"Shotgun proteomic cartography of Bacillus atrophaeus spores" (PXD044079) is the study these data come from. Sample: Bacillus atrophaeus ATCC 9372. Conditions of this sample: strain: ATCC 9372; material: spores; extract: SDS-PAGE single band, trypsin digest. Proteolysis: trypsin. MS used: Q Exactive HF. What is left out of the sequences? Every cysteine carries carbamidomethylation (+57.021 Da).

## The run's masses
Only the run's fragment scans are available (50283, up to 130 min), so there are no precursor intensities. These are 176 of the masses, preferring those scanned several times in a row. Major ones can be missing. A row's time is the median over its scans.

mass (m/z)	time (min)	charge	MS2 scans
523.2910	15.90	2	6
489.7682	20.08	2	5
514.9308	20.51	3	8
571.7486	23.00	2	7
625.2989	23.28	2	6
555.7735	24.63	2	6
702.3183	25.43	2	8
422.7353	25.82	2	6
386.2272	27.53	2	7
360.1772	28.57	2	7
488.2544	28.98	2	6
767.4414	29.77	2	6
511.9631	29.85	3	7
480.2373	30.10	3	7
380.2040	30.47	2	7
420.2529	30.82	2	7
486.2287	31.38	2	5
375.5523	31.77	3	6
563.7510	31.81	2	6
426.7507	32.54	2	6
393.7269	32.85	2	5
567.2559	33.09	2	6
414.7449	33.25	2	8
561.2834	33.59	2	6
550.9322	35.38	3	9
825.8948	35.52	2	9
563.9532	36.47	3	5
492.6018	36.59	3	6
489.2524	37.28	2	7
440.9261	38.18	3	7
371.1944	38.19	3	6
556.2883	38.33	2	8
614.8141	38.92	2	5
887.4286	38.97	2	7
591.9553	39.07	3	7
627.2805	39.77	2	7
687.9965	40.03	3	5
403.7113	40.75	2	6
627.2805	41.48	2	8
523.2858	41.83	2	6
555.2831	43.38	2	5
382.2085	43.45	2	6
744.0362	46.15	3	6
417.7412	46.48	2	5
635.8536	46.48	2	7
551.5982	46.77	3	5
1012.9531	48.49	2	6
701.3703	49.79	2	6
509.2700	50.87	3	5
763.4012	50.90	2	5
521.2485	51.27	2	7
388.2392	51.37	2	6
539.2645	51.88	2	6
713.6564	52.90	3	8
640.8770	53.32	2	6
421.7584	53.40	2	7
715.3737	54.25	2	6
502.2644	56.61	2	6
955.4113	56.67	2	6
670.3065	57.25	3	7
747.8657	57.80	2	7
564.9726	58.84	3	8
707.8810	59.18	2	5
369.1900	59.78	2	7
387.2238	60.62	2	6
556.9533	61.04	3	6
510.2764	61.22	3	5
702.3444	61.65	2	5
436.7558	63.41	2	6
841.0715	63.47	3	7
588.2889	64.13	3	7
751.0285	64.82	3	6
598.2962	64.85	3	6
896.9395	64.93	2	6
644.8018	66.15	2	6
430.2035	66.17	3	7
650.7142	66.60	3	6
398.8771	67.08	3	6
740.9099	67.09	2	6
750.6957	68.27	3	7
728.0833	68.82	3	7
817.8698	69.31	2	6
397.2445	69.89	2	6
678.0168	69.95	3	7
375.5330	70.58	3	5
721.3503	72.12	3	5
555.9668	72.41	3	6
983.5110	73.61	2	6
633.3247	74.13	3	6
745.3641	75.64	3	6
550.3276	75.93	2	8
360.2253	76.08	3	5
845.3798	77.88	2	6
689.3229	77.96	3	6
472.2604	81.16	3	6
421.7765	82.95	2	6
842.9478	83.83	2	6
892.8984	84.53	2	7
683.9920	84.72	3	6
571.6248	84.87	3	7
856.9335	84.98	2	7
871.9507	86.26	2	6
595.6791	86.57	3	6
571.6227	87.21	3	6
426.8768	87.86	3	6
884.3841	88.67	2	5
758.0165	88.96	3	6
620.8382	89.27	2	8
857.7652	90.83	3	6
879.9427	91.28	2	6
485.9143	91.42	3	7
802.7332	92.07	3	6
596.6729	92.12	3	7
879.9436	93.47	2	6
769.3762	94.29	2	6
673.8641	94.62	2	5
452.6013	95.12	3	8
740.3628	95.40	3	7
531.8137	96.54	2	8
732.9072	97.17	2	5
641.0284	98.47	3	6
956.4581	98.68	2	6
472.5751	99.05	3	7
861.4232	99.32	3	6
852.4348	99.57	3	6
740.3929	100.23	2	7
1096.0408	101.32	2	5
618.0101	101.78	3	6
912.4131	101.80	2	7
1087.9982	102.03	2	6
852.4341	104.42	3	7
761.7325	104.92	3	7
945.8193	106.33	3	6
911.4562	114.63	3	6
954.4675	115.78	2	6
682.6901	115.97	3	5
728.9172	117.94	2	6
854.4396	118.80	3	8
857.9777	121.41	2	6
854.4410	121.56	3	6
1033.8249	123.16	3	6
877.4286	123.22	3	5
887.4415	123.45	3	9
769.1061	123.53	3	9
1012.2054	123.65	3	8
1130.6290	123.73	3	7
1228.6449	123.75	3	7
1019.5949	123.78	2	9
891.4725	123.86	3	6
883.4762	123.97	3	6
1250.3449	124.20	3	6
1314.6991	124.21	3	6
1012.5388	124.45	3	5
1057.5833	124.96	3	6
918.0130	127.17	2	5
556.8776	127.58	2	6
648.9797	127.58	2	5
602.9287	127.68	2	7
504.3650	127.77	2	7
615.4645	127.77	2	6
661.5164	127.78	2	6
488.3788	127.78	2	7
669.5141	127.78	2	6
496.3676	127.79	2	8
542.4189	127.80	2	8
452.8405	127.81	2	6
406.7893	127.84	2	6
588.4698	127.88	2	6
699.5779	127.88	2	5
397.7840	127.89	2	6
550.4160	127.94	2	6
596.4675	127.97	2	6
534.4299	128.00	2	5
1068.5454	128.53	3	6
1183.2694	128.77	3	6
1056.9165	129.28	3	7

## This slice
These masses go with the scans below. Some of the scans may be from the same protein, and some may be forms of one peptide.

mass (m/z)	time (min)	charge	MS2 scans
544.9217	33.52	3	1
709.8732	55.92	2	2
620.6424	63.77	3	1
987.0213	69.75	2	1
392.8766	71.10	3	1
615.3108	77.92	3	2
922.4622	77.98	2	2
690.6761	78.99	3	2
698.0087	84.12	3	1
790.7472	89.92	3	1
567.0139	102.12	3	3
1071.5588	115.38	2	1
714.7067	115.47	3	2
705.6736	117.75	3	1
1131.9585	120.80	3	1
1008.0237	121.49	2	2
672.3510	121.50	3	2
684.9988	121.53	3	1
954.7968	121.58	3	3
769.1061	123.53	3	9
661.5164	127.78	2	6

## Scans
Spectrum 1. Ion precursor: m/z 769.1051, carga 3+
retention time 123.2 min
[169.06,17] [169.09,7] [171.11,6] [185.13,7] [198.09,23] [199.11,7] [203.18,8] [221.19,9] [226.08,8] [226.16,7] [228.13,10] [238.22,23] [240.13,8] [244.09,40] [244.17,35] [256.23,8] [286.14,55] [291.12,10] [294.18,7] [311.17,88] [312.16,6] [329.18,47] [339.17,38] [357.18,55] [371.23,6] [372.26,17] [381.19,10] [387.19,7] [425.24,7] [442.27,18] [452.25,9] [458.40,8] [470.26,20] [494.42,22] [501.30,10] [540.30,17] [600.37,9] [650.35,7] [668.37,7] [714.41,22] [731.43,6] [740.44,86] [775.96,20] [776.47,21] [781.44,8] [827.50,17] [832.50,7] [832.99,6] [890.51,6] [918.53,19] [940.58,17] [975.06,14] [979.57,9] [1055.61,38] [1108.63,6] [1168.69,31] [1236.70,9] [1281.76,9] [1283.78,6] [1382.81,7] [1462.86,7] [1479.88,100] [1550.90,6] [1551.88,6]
What each peak is: 244.17 is y2; 372.26 is y3; 501.30 is y4; 600.37 is y5; 714.41 is y6; 827.50 is y7; 940.58 is y8; 1055.61 is y9; 1168.69 is y10; 1281.76 is y11; 1382.81 is y12; 1479.88 is y13; 740.44 is y13^2+; 1550.90 is y14; 775.96 is y14^2+; 832.50 is y15^2+; 918.53 is y17^2+; 975.06 is y18^2+; 244.09 is b3; 357.18 is b4; 470.26 is b5; 226.16 is y2-H2O; 1462.86 is y13-NH3; 731.43 is y13-H2O^2+; 169.06 is b2-H2O; 226.08 is b3-H2O; 339.17 is b4-H2O; 452.25 is b5-H2O; 329.18 is a4; 442.27 is a5; 171.11 is int GI; 185.13 is int LA; 199.11 is int PT; 228.13 is int LN; 286.14 is int LGD; 540.30 is int PTLLD; 776.47 is y14^2+ iso1
Best candidate: EGGILGDLAPTLLDLLNVEKPK
Probability correct: 0.99
Close rivals: -

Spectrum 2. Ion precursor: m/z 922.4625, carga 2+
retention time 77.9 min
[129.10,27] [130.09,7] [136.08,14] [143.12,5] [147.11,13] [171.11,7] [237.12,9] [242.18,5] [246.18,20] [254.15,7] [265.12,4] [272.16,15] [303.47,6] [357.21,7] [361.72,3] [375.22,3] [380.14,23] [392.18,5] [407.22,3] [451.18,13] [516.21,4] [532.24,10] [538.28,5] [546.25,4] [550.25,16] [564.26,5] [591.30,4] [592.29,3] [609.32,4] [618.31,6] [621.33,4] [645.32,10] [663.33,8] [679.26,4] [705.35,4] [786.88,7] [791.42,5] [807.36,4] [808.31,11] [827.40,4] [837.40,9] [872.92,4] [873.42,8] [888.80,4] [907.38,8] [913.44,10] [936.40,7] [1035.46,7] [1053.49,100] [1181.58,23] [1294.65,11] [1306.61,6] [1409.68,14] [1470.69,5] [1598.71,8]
What each peak is: 147.11 is y1; 246.18 is y2; 375.22 is y3; 538.28 is y4; 609.32 is y5; 827.40 is y7; 1053.49 is y9; 1181.58 is y10; 591.30 is y10^2+; 1294.65 is y11; 1409.68 is y12; 705.35 is y12^2+; 786.88 is y13^2+; 837.40 is y14^2+; 872.92 is y15^2+; 171.11 is b2; 272.16 is b3; 550.25 is b5; 663.33 is b6; 791.42 is b7; 618.31 is b11^2+; 1306.61 is b12; 1598.71 is b14; 129.10 is y1-H2O; 130.09 is y1-NH3; 357.21 is y3-H2O; 592.29 is y5-NH3; 1035.46 is y9-H2O; 254.15 is b3-H2O; 532.24 is b5-H2O; 645.32 is b6-H2O; 143.12 is a2; 913.44 is parent-H2O^2+; 237.12 is int TY-CO; 242.18 is int LK; 265.12 is int TY; 380.14 is int TYD; 392.18 is int YDL; 451.18 is int ATYD; 516.21 is int PEMSA; 136.08 is imm Y
Best candidate: VATYDLKPEMSAYEVK
Probability correct: 0.99
Close rivals: -

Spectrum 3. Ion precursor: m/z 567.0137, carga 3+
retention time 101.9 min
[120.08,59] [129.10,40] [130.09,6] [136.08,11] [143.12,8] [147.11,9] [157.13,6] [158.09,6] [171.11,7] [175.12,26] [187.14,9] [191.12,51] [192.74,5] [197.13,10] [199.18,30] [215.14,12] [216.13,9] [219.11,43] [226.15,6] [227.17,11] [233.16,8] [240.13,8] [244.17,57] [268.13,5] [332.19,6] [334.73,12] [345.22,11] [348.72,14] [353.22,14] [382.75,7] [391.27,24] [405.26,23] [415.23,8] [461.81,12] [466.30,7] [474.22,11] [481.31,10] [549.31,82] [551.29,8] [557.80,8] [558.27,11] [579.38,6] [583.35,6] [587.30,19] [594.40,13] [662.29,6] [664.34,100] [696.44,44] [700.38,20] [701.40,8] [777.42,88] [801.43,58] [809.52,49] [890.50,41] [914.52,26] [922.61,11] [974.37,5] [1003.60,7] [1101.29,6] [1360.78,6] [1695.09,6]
What each peak is: 175.12 is y1; 345.22 is y3; 549.31 is y5; 664.34 is y6; 777.42 is y7; 890.50 is y8; 1003.60 is y9; 216.13 is b2; 583.35 is b6; 696.44 is b7; 348.72 is b7^2+; 809.52 is b8; 405.26 is b8^2+; 922.61 is b9; 461.81 is b9^2+; 158.09 is y1-NH3; 143.12 is int GL-CO; 171.11 is int GL; 199.18 is int LI-CO; 226.15 is int KP; 227.17 is int LI; 240.13 is int PAA; 353.22 is int PAAL; 466.30 is int PAALI; 120.08 is imm F
Best candidate: SKKPAALIILDGFGLR
Probability correct: 0.99
Close rivals: -

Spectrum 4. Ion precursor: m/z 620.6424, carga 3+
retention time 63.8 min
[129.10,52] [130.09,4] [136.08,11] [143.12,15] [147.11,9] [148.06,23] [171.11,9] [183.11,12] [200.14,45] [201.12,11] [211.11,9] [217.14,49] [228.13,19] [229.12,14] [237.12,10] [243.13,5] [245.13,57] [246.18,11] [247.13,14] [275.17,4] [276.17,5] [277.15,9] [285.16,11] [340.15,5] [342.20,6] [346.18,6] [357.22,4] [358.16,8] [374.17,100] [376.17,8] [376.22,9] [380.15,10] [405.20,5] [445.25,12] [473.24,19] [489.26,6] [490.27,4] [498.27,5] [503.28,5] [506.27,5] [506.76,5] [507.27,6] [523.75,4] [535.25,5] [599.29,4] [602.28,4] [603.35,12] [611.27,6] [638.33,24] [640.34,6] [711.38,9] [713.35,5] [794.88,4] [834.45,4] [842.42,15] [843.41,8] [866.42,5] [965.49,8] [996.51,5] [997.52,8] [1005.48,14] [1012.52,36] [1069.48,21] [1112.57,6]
Against scan 2, this peptide measures about 15.99 Da heavier. Shared peaks include that scan's b2, y1 and y2. Moved by the same mass, divided by the ion's charge: that scan's y9 to 1069.48, y10^2+ to 599.29, y12^2+ to 713.35, y13^2+ to 794.88.
What each peak is: 147.11 is y1; 246.18 is y2; 1069.48 is y9; 535.25 is y9^2+; 599.29 is y10^2+; 713.35 is y12^2+; 794.88 is y13^2+; 171.11 is b2; 129.10 is y1-H2O; 130.09 is y1-NH3; 357.22 is y3-H2O; 1005.48 is y9-CH4SO; 143.12 is a2; 136.08 is imm Y
Best candidate: VATYDLKPEM(+15.99)SAYEVK
Probability correct: 0.90
Close rivals: -

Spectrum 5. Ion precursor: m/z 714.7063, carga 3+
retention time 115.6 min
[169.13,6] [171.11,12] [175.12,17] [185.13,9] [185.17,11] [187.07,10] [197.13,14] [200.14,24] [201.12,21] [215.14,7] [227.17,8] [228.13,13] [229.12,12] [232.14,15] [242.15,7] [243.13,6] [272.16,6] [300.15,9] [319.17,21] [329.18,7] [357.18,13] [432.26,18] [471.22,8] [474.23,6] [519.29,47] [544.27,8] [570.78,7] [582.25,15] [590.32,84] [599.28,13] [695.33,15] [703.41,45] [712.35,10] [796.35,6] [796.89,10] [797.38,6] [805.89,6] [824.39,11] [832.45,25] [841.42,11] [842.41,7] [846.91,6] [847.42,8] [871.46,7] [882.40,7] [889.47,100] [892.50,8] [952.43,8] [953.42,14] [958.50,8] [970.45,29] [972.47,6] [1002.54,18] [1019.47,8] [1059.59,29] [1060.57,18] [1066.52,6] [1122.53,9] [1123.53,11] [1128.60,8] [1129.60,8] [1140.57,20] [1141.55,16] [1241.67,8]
What each peak is: 175.12 is y1; 232.14 is y2; 319.17 is y3; 432.26 is y4; 519.29 is y5; 590.32 is y6; 703.41 is y7; 832.45 is y8; 889.47 is y9; 1059.59 is y11; 242.15 is b2; 471.22 is b4; 599.28 is b5; 712.35 is b6; 841.42 is b7; 970.45 is b8; 1140.57 is b10; 871.46 is y9-H2O; 582.25 is b5-NH3; 695.33 is b6-NH3; 824.39 is b7-NH3; 952.43 is b8-H2O; 953.42 is b8-NH3; 1066.52 is b9-NH3; 1122.53 is b10-H2O; 1123.53 is b10-NH3; 171.11 is int IG; 185.13 is int IA; 187.07 is int GE; 200.14 is int LN-CO; 201.12 is int SI; 215.14 is int IE-CO; 228.13 is int LN; 243.13 is int IE; 272.16 is int IAS; 300.15 is int EIG; 357.18 is int DQI
Best candidate: QLNDQIEEIGIGEIASISGR
Probability correct: 0.99
Close rivals: -

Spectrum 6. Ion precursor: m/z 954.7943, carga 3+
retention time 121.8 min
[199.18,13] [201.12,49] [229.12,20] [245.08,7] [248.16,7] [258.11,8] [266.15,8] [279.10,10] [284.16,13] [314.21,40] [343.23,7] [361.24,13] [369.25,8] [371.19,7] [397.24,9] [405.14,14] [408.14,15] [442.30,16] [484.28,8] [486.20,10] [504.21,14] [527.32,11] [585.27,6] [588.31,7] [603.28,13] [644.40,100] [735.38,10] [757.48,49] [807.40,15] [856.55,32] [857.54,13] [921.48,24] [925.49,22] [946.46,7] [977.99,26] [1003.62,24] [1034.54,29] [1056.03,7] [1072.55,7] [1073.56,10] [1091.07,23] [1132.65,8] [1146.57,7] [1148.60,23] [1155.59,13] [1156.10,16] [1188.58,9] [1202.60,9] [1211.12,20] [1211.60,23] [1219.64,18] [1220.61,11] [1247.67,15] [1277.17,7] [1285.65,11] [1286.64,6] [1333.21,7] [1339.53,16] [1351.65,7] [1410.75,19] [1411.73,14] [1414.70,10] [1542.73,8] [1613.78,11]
What each peak is: 248.16 is y2; 361.24 is y3; 644.40 is y6; 757.48 is y7; 856.55 is y8; 1003.62 is y9; 1132.65 is y10; 1410.75 is y12; 405.14 is b4; 504.21 is b5; 603.28 is b6; 1339.53 is b13; 343.23 is y3-H2O; 442.30 is y4-H2O; 1220.61 is y22-H2O^2+; 486.20 is b5-H2O; 585.27 is b6-H2O; 266.15 is int PSV-H2O; 284.16 is int PSV; 314.21 is int VIT; 397.24 is int VIPS; 408.14 is int YDE
Best candidate: SAMDVVEDSYANGIYDEFVIPSVITK
Probability correct: 0.99
Close rivals: -

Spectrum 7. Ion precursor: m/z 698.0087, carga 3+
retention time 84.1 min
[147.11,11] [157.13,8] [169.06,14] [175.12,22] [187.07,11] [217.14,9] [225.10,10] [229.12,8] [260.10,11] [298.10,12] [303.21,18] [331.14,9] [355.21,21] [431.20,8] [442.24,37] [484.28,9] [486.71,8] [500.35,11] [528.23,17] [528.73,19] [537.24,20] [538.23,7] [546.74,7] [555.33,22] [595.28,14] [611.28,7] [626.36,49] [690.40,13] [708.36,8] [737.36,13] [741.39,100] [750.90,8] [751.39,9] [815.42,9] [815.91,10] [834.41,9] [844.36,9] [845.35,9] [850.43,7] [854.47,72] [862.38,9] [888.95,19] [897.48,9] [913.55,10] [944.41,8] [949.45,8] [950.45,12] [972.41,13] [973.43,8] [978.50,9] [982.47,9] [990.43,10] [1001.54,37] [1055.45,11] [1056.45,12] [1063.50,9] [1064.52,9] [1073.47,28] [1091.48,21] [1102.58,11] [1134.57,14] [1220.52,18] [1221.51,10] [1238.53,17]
What each peak is: 147.11 is y1; 355.21 is y3; 442.24 is y4; 555.33 is y5; 626.36 is y6; 741.39 is y7; 854.47 is y8; 1001.54 is y9; 1102.58 is y10; 750.90 is y13^2+; 815.42 is y14^2+; 888.95 is y15^2+; 187.07 is b2; 990.43 is b8; 1091.48 is b9; 1238.53 is b10; 169.06 is b2-H2O; 298.10 is b3-H2O; 844.36 is b7-H2O; 845.35 is b7-NH3; 972.41 is b8-H2O; 486.71 is b8-H2O^2+; 1073.47 is b9-H2O; 537.24 is b9-H2O^2+; 1220.52 is b10-H2O; 1221.51 is b10-NH3; 225.10 is int SH; 229.12 is int LD
Best candidate: EGEFERNQTFLDAISHAK
Probability correct: 0.99
Close rivals: -

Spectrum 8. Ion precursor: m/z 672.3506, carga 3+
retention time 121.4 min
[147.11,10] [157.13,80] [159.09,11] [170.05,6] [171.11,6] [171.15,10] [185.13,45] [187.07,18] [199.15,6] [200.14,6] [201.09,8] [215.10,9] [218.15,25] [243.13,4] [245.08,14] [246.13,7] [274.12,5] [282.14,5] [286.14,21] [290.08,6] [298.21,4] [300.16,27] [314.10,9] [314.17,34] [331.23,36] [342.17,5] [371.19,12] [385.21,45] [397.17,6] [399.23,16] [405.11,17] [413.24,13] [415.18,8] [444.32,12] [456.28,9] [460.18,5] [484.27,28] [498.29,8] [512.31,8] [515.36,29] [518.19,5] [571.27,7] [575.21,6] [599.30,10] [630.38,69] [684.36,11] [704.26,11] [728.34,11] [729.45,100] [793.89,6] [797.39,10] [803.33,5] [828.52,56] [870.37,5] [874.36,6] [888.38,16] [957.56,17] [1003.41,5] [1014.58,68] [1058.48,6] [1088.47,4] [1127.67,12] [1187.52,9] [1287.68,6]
What each peak is: 147.11 is y1; 218.15 is y2; 331.23 is y3; 444.32 is y4; 515.36 is y5; 630.38 is y6; 729.45 is y7; 828.52 is y8; 957.56 is y9; 1014.58 is y10; 1127.67 is y11; 185.13 is b2; 314.17 is b3; 385.21 is b4; 484.27 is b5; 599.30 is b6; 728.34 is b7; 888.38 is b8; 1058.48 is b10; 1187.52 is b11; 200.14 is y2-H2O; 870.37 is b8-H2O; 157.13 is a2; 456.28 is a5; 171.11 is int AV; 171.15 is int VV-CO; 187.07 is int GE; 199.15 is int VV; 201.09 is int EA; 215.10 is int VD; 243.13 is int IE; 245.08 is int DE; 246.13 is int CL-CO; 274.12 is int CL; 282.14 is int EAV-H2O; 286.14 is int AVD; 290.08 is int EC; 298.21 is int AII; 300.16 is int EAV; 399.23 is int LGEV; 405.11 is int DEC; 413.24 is int IEAV; 415.18 is int EAVD; 460.18 is int ECLG; 518.19 is int DECL
Best candidate: AIEAVDECLGEVVDAIIAK
Probability correct: 0.99
Close rivals: -

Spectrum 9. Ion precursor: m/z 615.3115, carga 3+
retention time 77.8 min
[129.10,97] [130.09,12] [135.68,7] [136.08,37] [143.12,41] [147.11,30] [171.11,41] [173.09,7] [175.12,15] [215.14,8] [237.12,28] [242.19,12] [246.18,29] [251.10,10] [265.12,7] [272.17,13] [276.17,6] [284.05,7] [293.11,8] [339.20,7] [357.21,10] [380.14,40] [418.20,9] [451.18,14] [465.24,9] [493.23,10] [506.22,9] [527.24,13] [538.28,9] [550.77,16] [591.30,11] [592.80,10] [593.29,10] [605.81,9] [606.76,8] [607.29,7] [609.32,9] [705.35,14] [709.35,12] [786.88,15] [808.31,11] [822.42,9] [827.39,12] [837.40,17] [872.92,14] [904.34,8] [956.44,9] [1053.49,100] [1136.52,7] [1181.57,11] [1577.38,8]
The same neutral mass as scan 2, in a different charge state and at about the same time. Recurring here: that scan's y7, y9, y10, y10^2+, y12^2+, y13^2+, y14^2+ and y15^2+.
What each peak is: 147.11 is y1; 246.18 is y2; 538.28 is y4; 609.32 is y5; 827.39 is y7; 956.44 is y8; 1053.49 is y9; 527.24 is y9^2+; 1181.57 is y10; 591.30 is y10^2+; 705.35 is y12^2+; 786.88 is y13^2+; 837.40 is y14^2+; 872.92 is y15^2+; 171.11 is b2; 129.10 is y1-H2O; 130.09 is y1-NH3; 357.21 is y3-H2O; 143.12 is a2; 173.09 is int AT; 237.12 is int TY-CO; 242.19 is int LK; 265.12 is int TY; 293.11 is int YE; 380.14 is int TYD; 451.18 is int ATYD; 493.23 is int TYDL; 136.08 is imm Y
Best candidate: VATYDLKPEMSAYEVK
Probability correct: 0.99
Close rivals: -

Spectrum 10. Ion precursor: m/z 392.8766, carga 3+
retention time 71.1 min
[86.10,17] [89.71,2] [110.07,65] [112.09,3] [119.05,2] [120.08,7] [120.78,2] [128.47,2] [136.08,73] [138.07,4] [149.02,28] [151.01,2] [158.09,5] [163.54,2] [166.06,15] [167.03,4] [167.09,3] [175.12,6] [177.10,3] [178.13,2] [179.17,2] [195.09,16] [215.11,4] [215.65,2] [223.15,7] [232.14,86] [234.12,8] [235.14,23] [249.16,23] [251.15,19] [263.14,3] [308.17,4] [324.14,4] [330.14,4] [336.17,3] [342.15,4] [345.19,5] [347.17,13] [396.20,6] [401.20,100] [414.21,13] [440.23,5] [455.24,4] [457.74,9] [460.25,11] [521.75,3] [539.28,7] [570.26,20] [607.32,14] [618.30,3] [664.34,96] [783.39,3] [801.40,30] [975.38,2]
What each peak is: 175.12 is y1; 232.14 is y2; 347.17 is y3; 460.25 is y4; 607.32 is y5; 664.34 is y6; 801.40 is y7; 401.20 is y7^2+; 457.74 is y8^2+; 539.28 is y9^2+; 263.14 is b2; 158.09 is y1-NH3; 215.11 is y2-NH3; 330.14 is y3-NH3; 783.39 is y7-H2O; 235.14 is a2; 167.09 is int HG-CO; 195.09 is int HG; 223.15 is int IH-CO; 251.15 is int IH; 308.17 is int IHG; 342.15 is int HGF; 414.21 is int YIH; 86.10 is imm L/I; 110.07 is imm H; 112.09 is imm R-NH3; 120.08 is imm F; 136.08 is imm Y
Best candidate: VYIHGFLDGR
Probability correct: 0.99
Close rivals: -

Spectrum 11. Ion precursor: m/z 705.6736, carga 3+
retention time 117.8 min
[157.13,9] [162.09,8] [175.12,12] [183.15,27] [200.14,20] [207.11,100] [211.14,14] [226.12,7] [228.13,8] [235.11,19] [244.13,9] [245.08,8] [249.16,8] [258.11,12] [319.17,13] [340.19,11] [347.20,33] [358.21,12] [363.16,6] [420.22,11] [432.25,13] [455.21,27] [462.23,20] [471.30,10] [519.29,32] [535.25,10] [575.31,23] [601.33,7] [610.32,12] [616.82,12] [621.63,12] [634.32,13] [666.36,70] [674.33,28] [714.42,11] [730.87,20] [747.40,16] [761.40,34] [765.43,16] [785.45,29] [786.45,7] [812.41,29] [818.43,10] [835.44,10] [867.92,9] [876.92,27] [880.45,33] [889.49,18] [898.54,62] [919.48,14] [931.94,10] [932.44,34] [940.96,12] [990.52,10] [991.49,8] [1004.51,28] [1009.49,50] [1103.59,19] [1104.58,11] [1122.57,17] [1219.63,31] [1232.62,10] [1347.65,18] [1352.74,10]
What each peak is: 175.12 is y1; 347.20 is y3; 462.23 is y4; 575.31 is y5; 761.40 is y6; 889.49 is y7; 1004.51 is y8; 1103.59 is y9; 1232.62 is y10; 616.82 is y10^2+; 1347.65 is y11; 674.33 is y11^2+; 730.87 is y12^2+; 812.41 is y13^2+; 876.92 is y14^2+; 940.96 is y15^2+; 235.11 is b2; 363.16 is b3; 867.92 is y14-H2O^2+; 931.94 is y15-H2O^2+; 932.44 is y15-NH3^2+; 207.11 is a2; 244.13 is int DK; 245.08 is int DE; 258.11 is int QE
Best candidate: SFQEYIDEVDKWIDTAR
Probability correct: 0.99
Close rivals: -

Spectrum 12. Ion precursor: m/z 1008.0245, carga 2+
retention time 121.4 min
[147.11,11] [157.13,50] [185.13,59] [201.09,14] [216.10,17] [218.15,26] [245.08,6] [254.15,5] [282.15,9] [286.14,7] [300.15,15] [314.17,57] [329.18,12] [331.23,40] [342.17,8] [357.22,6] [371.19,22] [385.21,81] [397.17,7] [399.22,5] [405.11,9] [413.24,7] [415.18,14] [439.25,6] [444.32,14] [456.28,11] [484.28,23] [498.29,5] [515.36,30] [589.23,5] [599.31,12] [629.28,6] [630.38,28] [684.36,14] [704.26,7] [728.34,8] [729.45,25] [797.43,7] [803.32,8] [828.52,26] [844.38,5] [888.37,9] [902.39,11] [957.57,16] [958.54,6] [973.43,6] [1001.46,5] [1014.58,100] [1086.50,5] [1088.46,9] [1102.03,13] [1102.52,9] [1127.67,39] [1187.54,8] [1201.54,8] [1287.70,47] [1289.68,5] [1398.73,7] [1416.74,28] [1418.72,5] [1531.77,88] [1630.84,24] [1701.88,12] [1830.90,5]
The same neutral mass as scan 8, at another charge and at about the same time. The peaks in common include that scan's y4, y5, y6, y7, y8, y9, y10 and y11.
What each peak is: 147.11 is y1; 218.15 is y2; 331.23 is y3; 444.32 is y4; 515.36 is y5; 630.38 is y6; 729.45 is y7; 828.52 is y8; 957.57 is y9; 1014.58 is y10; 1127.67 is y11; 1287.70 is y12; 1416.74 is y13; 1531.77 is y14; 1630.84 is y15; 1701.88 is y16; 1830.90 is y17; 185.13 is b2; 314.17 is b3; 385.21 is b4; 484.28 is b5; 599.31 is b6; 728.34 is b7; 888.37 is b8; 1001.46 is b9; 1398.73 is y13-H2O; 157.13 is a2; 357.22 is a4; 456.28 is a5; 201.09 is int EA; 245.08 is int DE; 282.15 is int EAV-H2O; 286.14 is int AVD; 300.15 is int EAV; 399.22 is int LGEV; 405.11 is int DEC; 415.18 is int EAVD
Best candidate: AIEAVDECLGEVVDAIIAK
Probability correct: 0.99
Close rivals: -

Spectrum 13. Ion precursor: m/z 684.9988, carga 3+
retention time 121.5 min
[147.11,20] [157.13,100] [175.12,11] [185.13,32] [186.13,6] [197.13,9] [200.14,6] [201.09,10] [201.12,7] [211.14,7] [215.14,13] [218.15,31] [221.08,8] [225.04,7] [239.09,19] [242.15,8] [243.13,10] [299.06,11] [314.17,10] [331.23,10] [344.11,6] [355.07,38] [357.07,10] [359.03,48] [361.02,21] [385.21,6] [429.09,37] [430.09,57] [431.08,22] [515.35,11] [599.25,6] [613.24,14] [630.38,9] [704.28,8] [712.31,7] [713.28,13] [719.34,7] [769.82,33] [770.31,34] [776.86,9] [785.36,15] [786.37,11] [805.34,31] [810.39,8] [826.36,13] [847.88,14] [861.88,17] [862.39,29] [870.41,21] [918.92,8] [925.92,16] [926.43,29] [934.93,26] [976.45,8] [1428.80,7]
Relative to scan 12, this peptide measures about 37.94 Da heavier. Shared peaks include that scan's b2, b3, b4, y1, y2, y3, y5 and y6.
What each peak is: 147.11 is y1; 218.15 is y2; 331.23 is y3; 515.35 is y5; 630.38 is y6; 785.36 is y14^2+; 870.41 is y16^2+; 934.93 is y17^2+; 185.13 is b2; 314.17 is b3; 385.21 is b4; 201.12 is y2-NH3; 925.92 is y17-H2O^2+; 926.43 is y17-NH3^2+; 157.13 is a2
Best candidate: AIEAVDECLGEVVDAIIAK + a calcium ion in place of two protons (+37.947 Da) (site open)
Probability correct: 0.90
Close rivals: -

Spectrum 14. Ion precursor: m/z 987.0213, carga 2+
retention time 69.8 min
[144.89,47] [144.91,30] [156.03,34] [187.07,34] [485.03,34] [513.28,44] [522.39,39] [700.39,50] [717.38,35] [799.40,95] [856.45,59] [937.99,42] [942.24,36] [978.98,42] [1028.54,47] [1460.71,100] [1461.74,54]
What each peak is: 700.39 is y7; 1028.54 is y10; 799.40 is y15^2+; 513.28 is b4
Best candidate: VYIHGFLDGRDVGPQTAK
Probability correct: 0.90
Close rivals: -

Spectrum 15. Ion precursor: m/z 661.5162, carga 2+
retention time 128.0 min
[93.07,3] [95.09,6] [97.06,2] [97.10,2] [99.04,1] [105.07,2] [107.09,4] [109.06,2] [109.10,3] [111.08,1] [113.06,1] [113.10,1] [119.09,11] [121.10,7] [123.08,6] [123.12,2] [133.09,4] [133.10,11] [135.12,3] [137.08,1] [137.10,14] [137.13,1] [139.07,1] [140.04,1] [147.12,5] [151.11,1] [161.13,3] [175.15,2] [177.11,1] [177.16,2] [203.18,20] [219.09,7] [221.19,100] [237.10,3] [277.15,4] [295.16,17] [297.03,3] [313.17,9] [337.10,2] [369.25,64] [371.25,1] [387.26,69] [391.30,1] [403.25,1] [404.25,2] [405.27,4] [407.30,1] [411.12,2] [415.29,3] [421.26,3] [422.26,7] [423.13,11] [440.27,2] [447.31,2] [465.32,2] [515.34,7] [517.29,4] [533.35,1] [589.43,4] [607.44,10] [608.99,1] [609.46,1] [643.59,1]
What each peak is: -
Best candidate: no peptide assigned

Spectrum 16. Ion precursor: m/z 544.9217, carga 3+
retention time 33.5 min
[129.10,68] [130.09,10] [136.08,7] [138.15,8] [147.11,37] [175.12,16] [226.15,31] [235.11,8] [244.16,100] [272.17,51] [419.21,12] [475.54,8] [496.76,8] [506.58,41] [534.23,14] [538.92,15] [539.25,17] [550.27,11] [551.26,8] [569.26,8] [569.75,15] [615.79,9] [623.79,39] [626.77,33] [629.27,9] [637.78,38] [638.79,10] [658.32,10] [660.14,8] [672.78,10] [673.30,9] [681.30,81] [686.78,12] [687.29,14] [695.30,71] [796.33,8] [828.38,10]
What each peak is: 147.11 is y1; 244.16 is y2; 550.27 is y9^2+; 506.58 is y12^3+; 419.21 is b3; 534.23 is b4; 681.30 is b5; 796.33 is b6; 569.75 is b9^2+; 626.77 is b10^2+; 695.30 is b11^2+; 129.10 is y1-H2O; 130.09 is y1-NH3; 226.15 is y2-H2O; 686.78 is b11-NH3^2+; 235.11 is a2; 538.92 is parent-H2O^3+; 539.25 is parent-NH3^3+
Best candidate: DFRDFDRGENHPK
Probability correct: 0.99
Close rivals: -

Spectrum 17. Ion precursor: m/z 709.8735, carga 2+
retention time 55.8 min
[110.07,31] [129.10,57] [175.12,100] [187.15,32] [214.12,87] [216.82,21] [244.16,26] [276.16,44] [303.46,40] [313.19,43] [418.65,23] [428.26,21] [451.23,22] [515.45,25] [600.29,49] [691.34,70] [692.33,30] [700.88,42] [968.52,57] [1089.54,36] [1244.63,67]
What each peak is: 175.12 is y1; 451.23 is y3; 214.12 is b2; 313.19 is b3; 968.52 is b9; 1244.63 is b11; 1089.54 is y9-NH3
Best candidate: VNVAIREGEFER
Probability correct: 0.90
Close rivals: -

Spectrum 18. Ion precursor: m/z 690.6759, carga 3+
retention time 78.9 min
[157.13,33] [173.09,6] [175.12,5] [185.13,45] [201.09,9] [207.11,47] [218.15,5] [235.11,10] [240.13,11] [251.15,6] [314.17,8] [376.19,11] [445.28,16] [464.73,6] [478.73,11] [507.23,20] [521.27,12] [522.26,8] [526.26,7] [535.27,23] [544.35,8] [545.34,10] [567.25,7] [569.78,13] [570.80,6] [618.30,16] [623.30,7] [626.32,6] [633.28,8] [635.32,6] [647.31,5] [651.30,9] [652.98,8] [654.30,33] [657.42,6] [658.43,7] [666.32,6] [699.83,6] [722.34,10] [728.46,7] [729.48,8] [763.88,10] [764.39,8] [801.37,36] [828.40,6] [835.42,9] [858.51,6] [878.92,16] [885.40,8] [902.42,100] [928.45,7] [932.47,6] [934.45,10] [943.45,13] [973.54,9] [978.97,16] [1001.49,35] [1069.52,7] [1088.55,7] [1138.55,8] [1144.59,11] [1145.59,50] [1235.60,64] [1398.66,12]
What each peak is: 175.12 is y1; 376.19 is y4; 507.23 is y5; 654.30 is y6; 801.37 is y7; 902.42 is y8; 1001.49 is y9; 1138.55 is y10; 569.78 is y10^2+; 1235.60 is y11; 618.30 is y11^2+; 1398.66 is y12; 699.83 is y12^2+; 763.88 is y13^2+; 828.40 is y14^2+; 878.92 is y15^2+; 943.45 is y16^2+; 978.97 is y17^2+; 652.98 is y17^3+; 185.13 is b2; 314.17 is b3; 835.42 is b7; 932.47 is b8; 535.27 is b9^2+; 635.32 is b11^2+; 934.45 is y16-H2O^2+; 526.26 is b9-H2O^2+; 626.32 is b11-H2O^2+; 157.13 is a2; 173.09 is int AE-CO; 201.09 is int AE
Best candidate: IAETEKYPHVTFFMSGGR
Probability correct: 0.99
Close rivals: -
Another precursor seems to contribute: AYGDDEALVGGIAK [z=2] - 218.15 is y2; 445.28 is y5; 544.35 is y6; 657.42 is y7; 728.46 is y8; 1144.59 is y12

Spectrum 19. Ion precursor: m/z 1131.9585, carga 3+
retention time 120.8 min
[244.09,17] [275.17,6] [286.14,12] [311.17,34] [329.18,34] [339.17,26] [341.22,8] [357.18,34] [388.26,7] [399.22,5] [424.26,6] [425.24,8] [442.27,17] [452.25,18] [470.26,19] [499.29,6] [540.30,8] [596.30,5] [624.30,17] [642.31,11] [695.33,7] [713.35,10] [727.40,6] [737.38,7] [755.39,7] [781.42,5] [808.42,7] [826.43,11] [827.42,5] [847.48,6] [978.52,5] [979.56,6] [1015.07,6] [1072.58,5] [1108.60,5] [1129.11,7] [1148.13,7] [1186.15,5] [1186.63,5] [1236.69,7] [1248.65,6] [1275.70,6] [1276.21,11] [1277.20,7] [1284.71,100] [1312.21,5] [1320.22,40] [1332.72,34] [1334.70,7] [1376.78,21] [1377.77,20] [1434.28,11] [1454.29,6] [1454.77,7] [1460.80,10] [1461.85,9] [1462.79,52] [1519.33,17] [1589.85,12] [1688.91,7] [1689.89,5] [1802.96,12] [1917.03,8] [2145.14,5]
Relative to scan 1, the neutral mass is about 1088.56 Da heavier. Recurring here: scan 1's b3, b4 and b5. Shifted by that mass: scan 1's y2 to 1332.72 (y12 here), y3 to 1460.80 (y13 here), y4 to 1589.85 (y14 here), y5 to 1688.91 (y15 here), y6 to 1802.96 (y16 here).
What each peak is: 275.17 is y2; 388.26 is y3; 847.48 is y8; 424.26 is y8^2+; 978.52 is y9; 1332.72 is y12; 1460.80 is y13; 1589.85 is y14; 1688.91 is y15; 1802.96 is y16; 1015.07 is y18^2+; 1072.58 is y19^2+; 1129.11 is y20^2+; 1284.71 is y23^2+; 1320.22 is y24^2+; 1376.78 is y25^2+; 1434.28 is y26^2+; 1462.79 is y27^2+; 1519.33 is y28^2+; 244.09 is b3; 357.18 is b4; 470.26 is b5; 642.31 is b7; 755.39 is b8; 826.43 is b9; 1275.70 is y23-H2O^2+; 1276.21 is y23-NH3^2+; 1454.29 is y27-NH3^2+; 339.17 is b4-H2O; 452.25 is b5-H2O; 624.30 is b7-H2O; 737.38 is b8-H2O; 808.42 is b9-H2O; 1917.03 is b19-NH3; 329.18 is a4; 442.27 is a5; 727.40 is a8; 286.14 is int LGD; 341.22 is int LLN; 399.22 is int ILGD; 540.30 is int PTLLD
Best candidate: EGGILGDLAPTLLDLLNVEKPKEMTGTSLIQK
Probability correct: 0.99
Close rivals: -

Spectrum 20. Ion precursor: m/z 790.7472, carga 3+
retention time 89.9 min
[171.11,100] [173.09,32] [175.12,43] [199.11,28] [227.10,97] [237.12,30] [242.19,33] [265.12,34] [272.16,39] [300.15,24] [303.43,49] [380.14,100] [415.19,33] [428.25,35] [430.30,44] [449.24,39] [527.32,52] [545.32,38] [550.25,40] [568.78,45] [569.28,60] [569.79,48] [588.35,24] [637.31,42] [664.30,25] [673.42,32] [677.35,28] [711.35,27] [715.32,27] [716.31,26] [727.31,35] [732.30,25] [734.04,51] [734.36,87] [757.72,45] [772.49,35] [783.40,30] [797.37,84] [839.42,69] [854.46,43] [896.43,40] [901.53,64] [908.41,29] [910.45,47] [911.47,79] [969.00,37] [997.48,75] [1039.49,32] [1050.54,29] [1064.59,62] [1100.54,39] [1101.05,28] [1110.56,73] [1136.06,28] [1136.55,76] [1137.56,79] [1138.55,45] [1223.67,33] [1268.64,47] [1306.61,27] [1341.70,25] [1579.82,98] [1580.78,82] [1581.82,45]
Compared with scan 9, this peptide measures about 526.31 Da heavier. Shared peaks include scan 9's b2. Shifted by that mass, divided by the ion's charge: that scan's y1 to 673.42 (y6 here), y2 to 772.49 (y7 here), y4 to 1064.59 (y9 here), y9 to 1579.82 (y14 here), y10^2+ to 854.46 (y15^2+ here).
What each peak is: 430.30 is y4; 545.32 is y5; 673.42 is y6; 772.49 is y7; 901.53 is y8; 1064.59 is y9; 677.35 is y12^2+; 1579.82 is y14; 854.46 is y15^2+; 734.04 is y19^3+; 757.72 is y20^3+; 171.11 is b2; 272.16 is b3; 550.25 is b5; 527.32 is y5-H2O; 997.48 is b18-H2O^2+; 300.15 is int DAL; 380.14 is int TYD; 428.25 is int KDAL
Best candidate: VATYDLKPEMSAYEVKDALVK
Probability correct: 0.99
Close rivals: -

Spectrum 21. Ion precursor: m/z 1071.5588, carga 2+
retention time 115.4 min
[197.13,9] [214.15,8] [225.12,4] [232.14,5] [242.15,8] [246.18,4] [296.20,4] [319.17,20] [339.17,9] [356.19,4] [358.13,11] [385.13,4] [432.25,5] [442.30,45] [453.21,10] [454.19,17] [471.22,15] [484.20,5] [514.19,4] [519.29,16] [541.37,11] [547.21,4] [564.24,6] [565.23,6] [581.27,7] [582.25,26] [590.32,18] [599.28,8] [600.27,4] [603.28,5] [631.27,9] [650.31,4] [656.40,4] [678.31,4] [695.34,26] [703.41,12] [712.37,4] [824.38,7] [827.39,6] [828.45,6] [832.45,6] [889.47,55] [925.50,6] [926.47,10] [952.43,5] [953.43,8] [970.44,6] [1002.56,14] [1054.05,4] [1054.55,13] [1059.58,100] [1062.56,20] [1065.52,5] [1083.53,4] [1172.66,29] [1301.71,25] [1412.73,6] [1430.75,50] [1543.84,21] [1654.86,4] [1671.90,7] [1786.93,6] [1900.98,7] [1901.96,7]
The same neutral mass as scan 5, in a different charge state and at about the same time. Recurring here: that scan's y3, y4, y5, y6, y7, y8, y9 and y11.
What each peak is: 232.14 is y2; 319.17 is y3; 432.25 is y4; 519.29 is y5; 590.32 is y6; 703.41 is y7; 832.45 is y8; 889.47 is y9; 1002.56 is y10; 1059.58 is y11; 1172.66 is y12; 1301.71 is y13; 1430.75 is y14; 1543.84 is y15; 1671.90 is y16; 1786.93 is y17; 242.15 is b2; 356.19 is b3; 471.22 is b4; 599.28 is b5; 970.44 is b8; 1083.53 is b9; 1412.73 is y14-H2O; 1654.86 is y16-NH3; 225.12 is b2-NH3; 339.17 is b3-NH3; 453.21 is b4-H2O; 454.19 is b4-NH3; 581.27 is b5-H2O; 582.25 is b5-NH3; 695.34 is b6-NH3; 824.38 is b7-NH3; 952.43 is b8-H2O; 953.43 is b8-NH3; 1065.52 is b9-H2O; 214.15 is a2; 1062.56 is parent-H2O^2+; 358.13 is int NDQ
Best candidate: QLNDQIEEIGIGEIASISGR
Probability correct: 0.99
Close rivals: -

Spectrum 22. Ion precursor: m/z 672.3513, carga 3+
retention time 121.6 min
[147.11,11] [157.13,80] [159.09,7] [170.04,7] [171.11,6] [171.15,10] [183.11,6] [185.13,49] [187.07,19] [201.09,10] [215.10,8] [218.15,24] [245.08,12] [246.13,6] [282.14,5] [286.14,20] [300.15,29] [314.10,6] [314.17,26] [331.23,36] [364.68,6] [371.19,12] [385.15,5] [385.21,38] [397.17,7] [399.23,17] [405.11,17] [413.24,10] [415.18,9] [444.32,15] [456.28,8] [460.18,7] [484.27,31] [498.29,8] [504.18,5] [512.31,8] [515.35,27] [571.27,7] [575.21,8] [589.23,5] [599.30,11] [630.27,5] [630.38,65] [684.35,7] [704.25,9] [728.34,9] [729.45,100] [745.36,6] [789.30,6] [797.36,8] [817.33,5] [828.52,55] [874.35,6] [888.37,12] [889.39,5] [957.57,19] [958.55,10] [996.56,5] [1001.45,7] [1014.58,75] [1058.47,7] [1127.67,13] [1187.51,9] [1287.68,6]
Same precursor as scan 8 and at about the same time. The peaks in common include that scan's y4, y5, y6, y7, y8, y9, y10 and y11.
What each peak is: 147.11 is y1; 218.15 is y2; 331.23 is y3; 444.32 is y4; 515.35 is y5; 630.38 is y6; 729.45 is y7; 828.52 is y8; 957.57 is y9; 1014.58 is y10; 1127.67 is y11; 1287.68 is y12; 185.13 is b2; 314.17 is b3; 385.21 is b4; 484.27 is b5; 599.30 is b6; 728.34 is b7; 888.37 is b8; 1001.45 is b9; 1058.47 is b10; 1187.51 is b11; 996.56 is y10-H2O; 157.13 is a2; 456.28 is a5; 171.11 is int AV; 187.07 is int GE; 201.09 is int EA; 215.10 is int VD; 245.08 is int DE; 282.14 is int EAV-H2O; 286.14 is int AVD; 300.15 is int EAV; 399.23 is int LGEV; 405.11 is int DEC; 413.24 is int IEAV; 415.18 is int EAVD; 460.18 is int ECLG; 504.18 is int VDEC
Best candidate: AIEAVDECLGEVVDAIIAK
Probability correct: 0.99
Close rivals: -

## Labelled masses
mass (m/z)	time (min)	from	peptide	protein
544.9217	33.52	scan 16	DFRDFDRGENHPK	gpmI
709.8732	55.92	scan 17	VNVAIREGEFER	gpmI
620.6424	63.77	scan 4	VATYDLKPEM(+15.99)SAYEVK	gpmI
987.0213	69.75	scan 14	VYIHGFLDGRDVGPQTAK	gpmI
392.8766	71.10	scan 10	VYIHGFLDGR	gpmI
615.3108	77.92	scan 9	VATYDLKPEMSAYEVK	gpmI
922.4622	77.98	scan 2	VATYDLKPEMSAYEVK	gpmI
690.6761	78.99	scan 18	IAETEKYPHVTFFMSGGR	gpmI
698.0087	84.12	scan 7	EGEFERNQTFLDAISHAK	gpmI
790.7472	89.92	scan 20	VATYDLKPEMSAYEVKDALVK	gpmI
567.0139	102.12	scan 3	SKKPAALIILDGFGLR	gpmI
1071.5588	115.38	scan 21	QLNDQIEEIGIGEIASISGR	gpmI
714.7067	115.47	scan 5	QLNDQIEEIGIGEIASISGR	gpmI
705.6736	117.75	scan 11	SFQEYIDEVDKWIDTAR	Lysophospholipase L2 (A0ABM5M070)
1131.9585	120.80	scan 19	EGGILGDLAPTLLDLLNVEKPKEMTGTSLIQK	gpmI
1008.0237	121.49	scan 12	AIEAVDECLGEVVDAIIAK	gpmI
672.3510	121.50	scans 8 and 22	AIEAVDECLGEVVDAIIAK	gpmI
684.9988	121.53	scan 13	AIEAVDECLGEVVDAIIAK and a calcium ion in place of two protons (+37.947 Da), position not fixed by the fragments	gpmI
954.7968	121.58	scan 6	SAMDVVEDSYANGIYDEFVIPSVITK	gpmI
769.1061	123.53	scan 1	EGGILGDLAPTLLDLLNVEKPK	gpmI
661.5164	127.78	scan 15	unassigned	-

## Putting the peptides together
- Scans 1, 2, 3, 4, 5, 6, 7, 8, 9, 10, 12, 13, 14, 16, 17, 18, 19, 20, 21 and 22: 14 peptides of 2,3-bisphosphoglycerate-independent phosphoglycerate mutase (gpmI, A0ABN3ZDW6). These scans cover residues 2-17, 82-105, 144-161, 166-185, 215-240, 276-288, 331-348, 365-385, 417-435 and 480-511 of its 511 residues.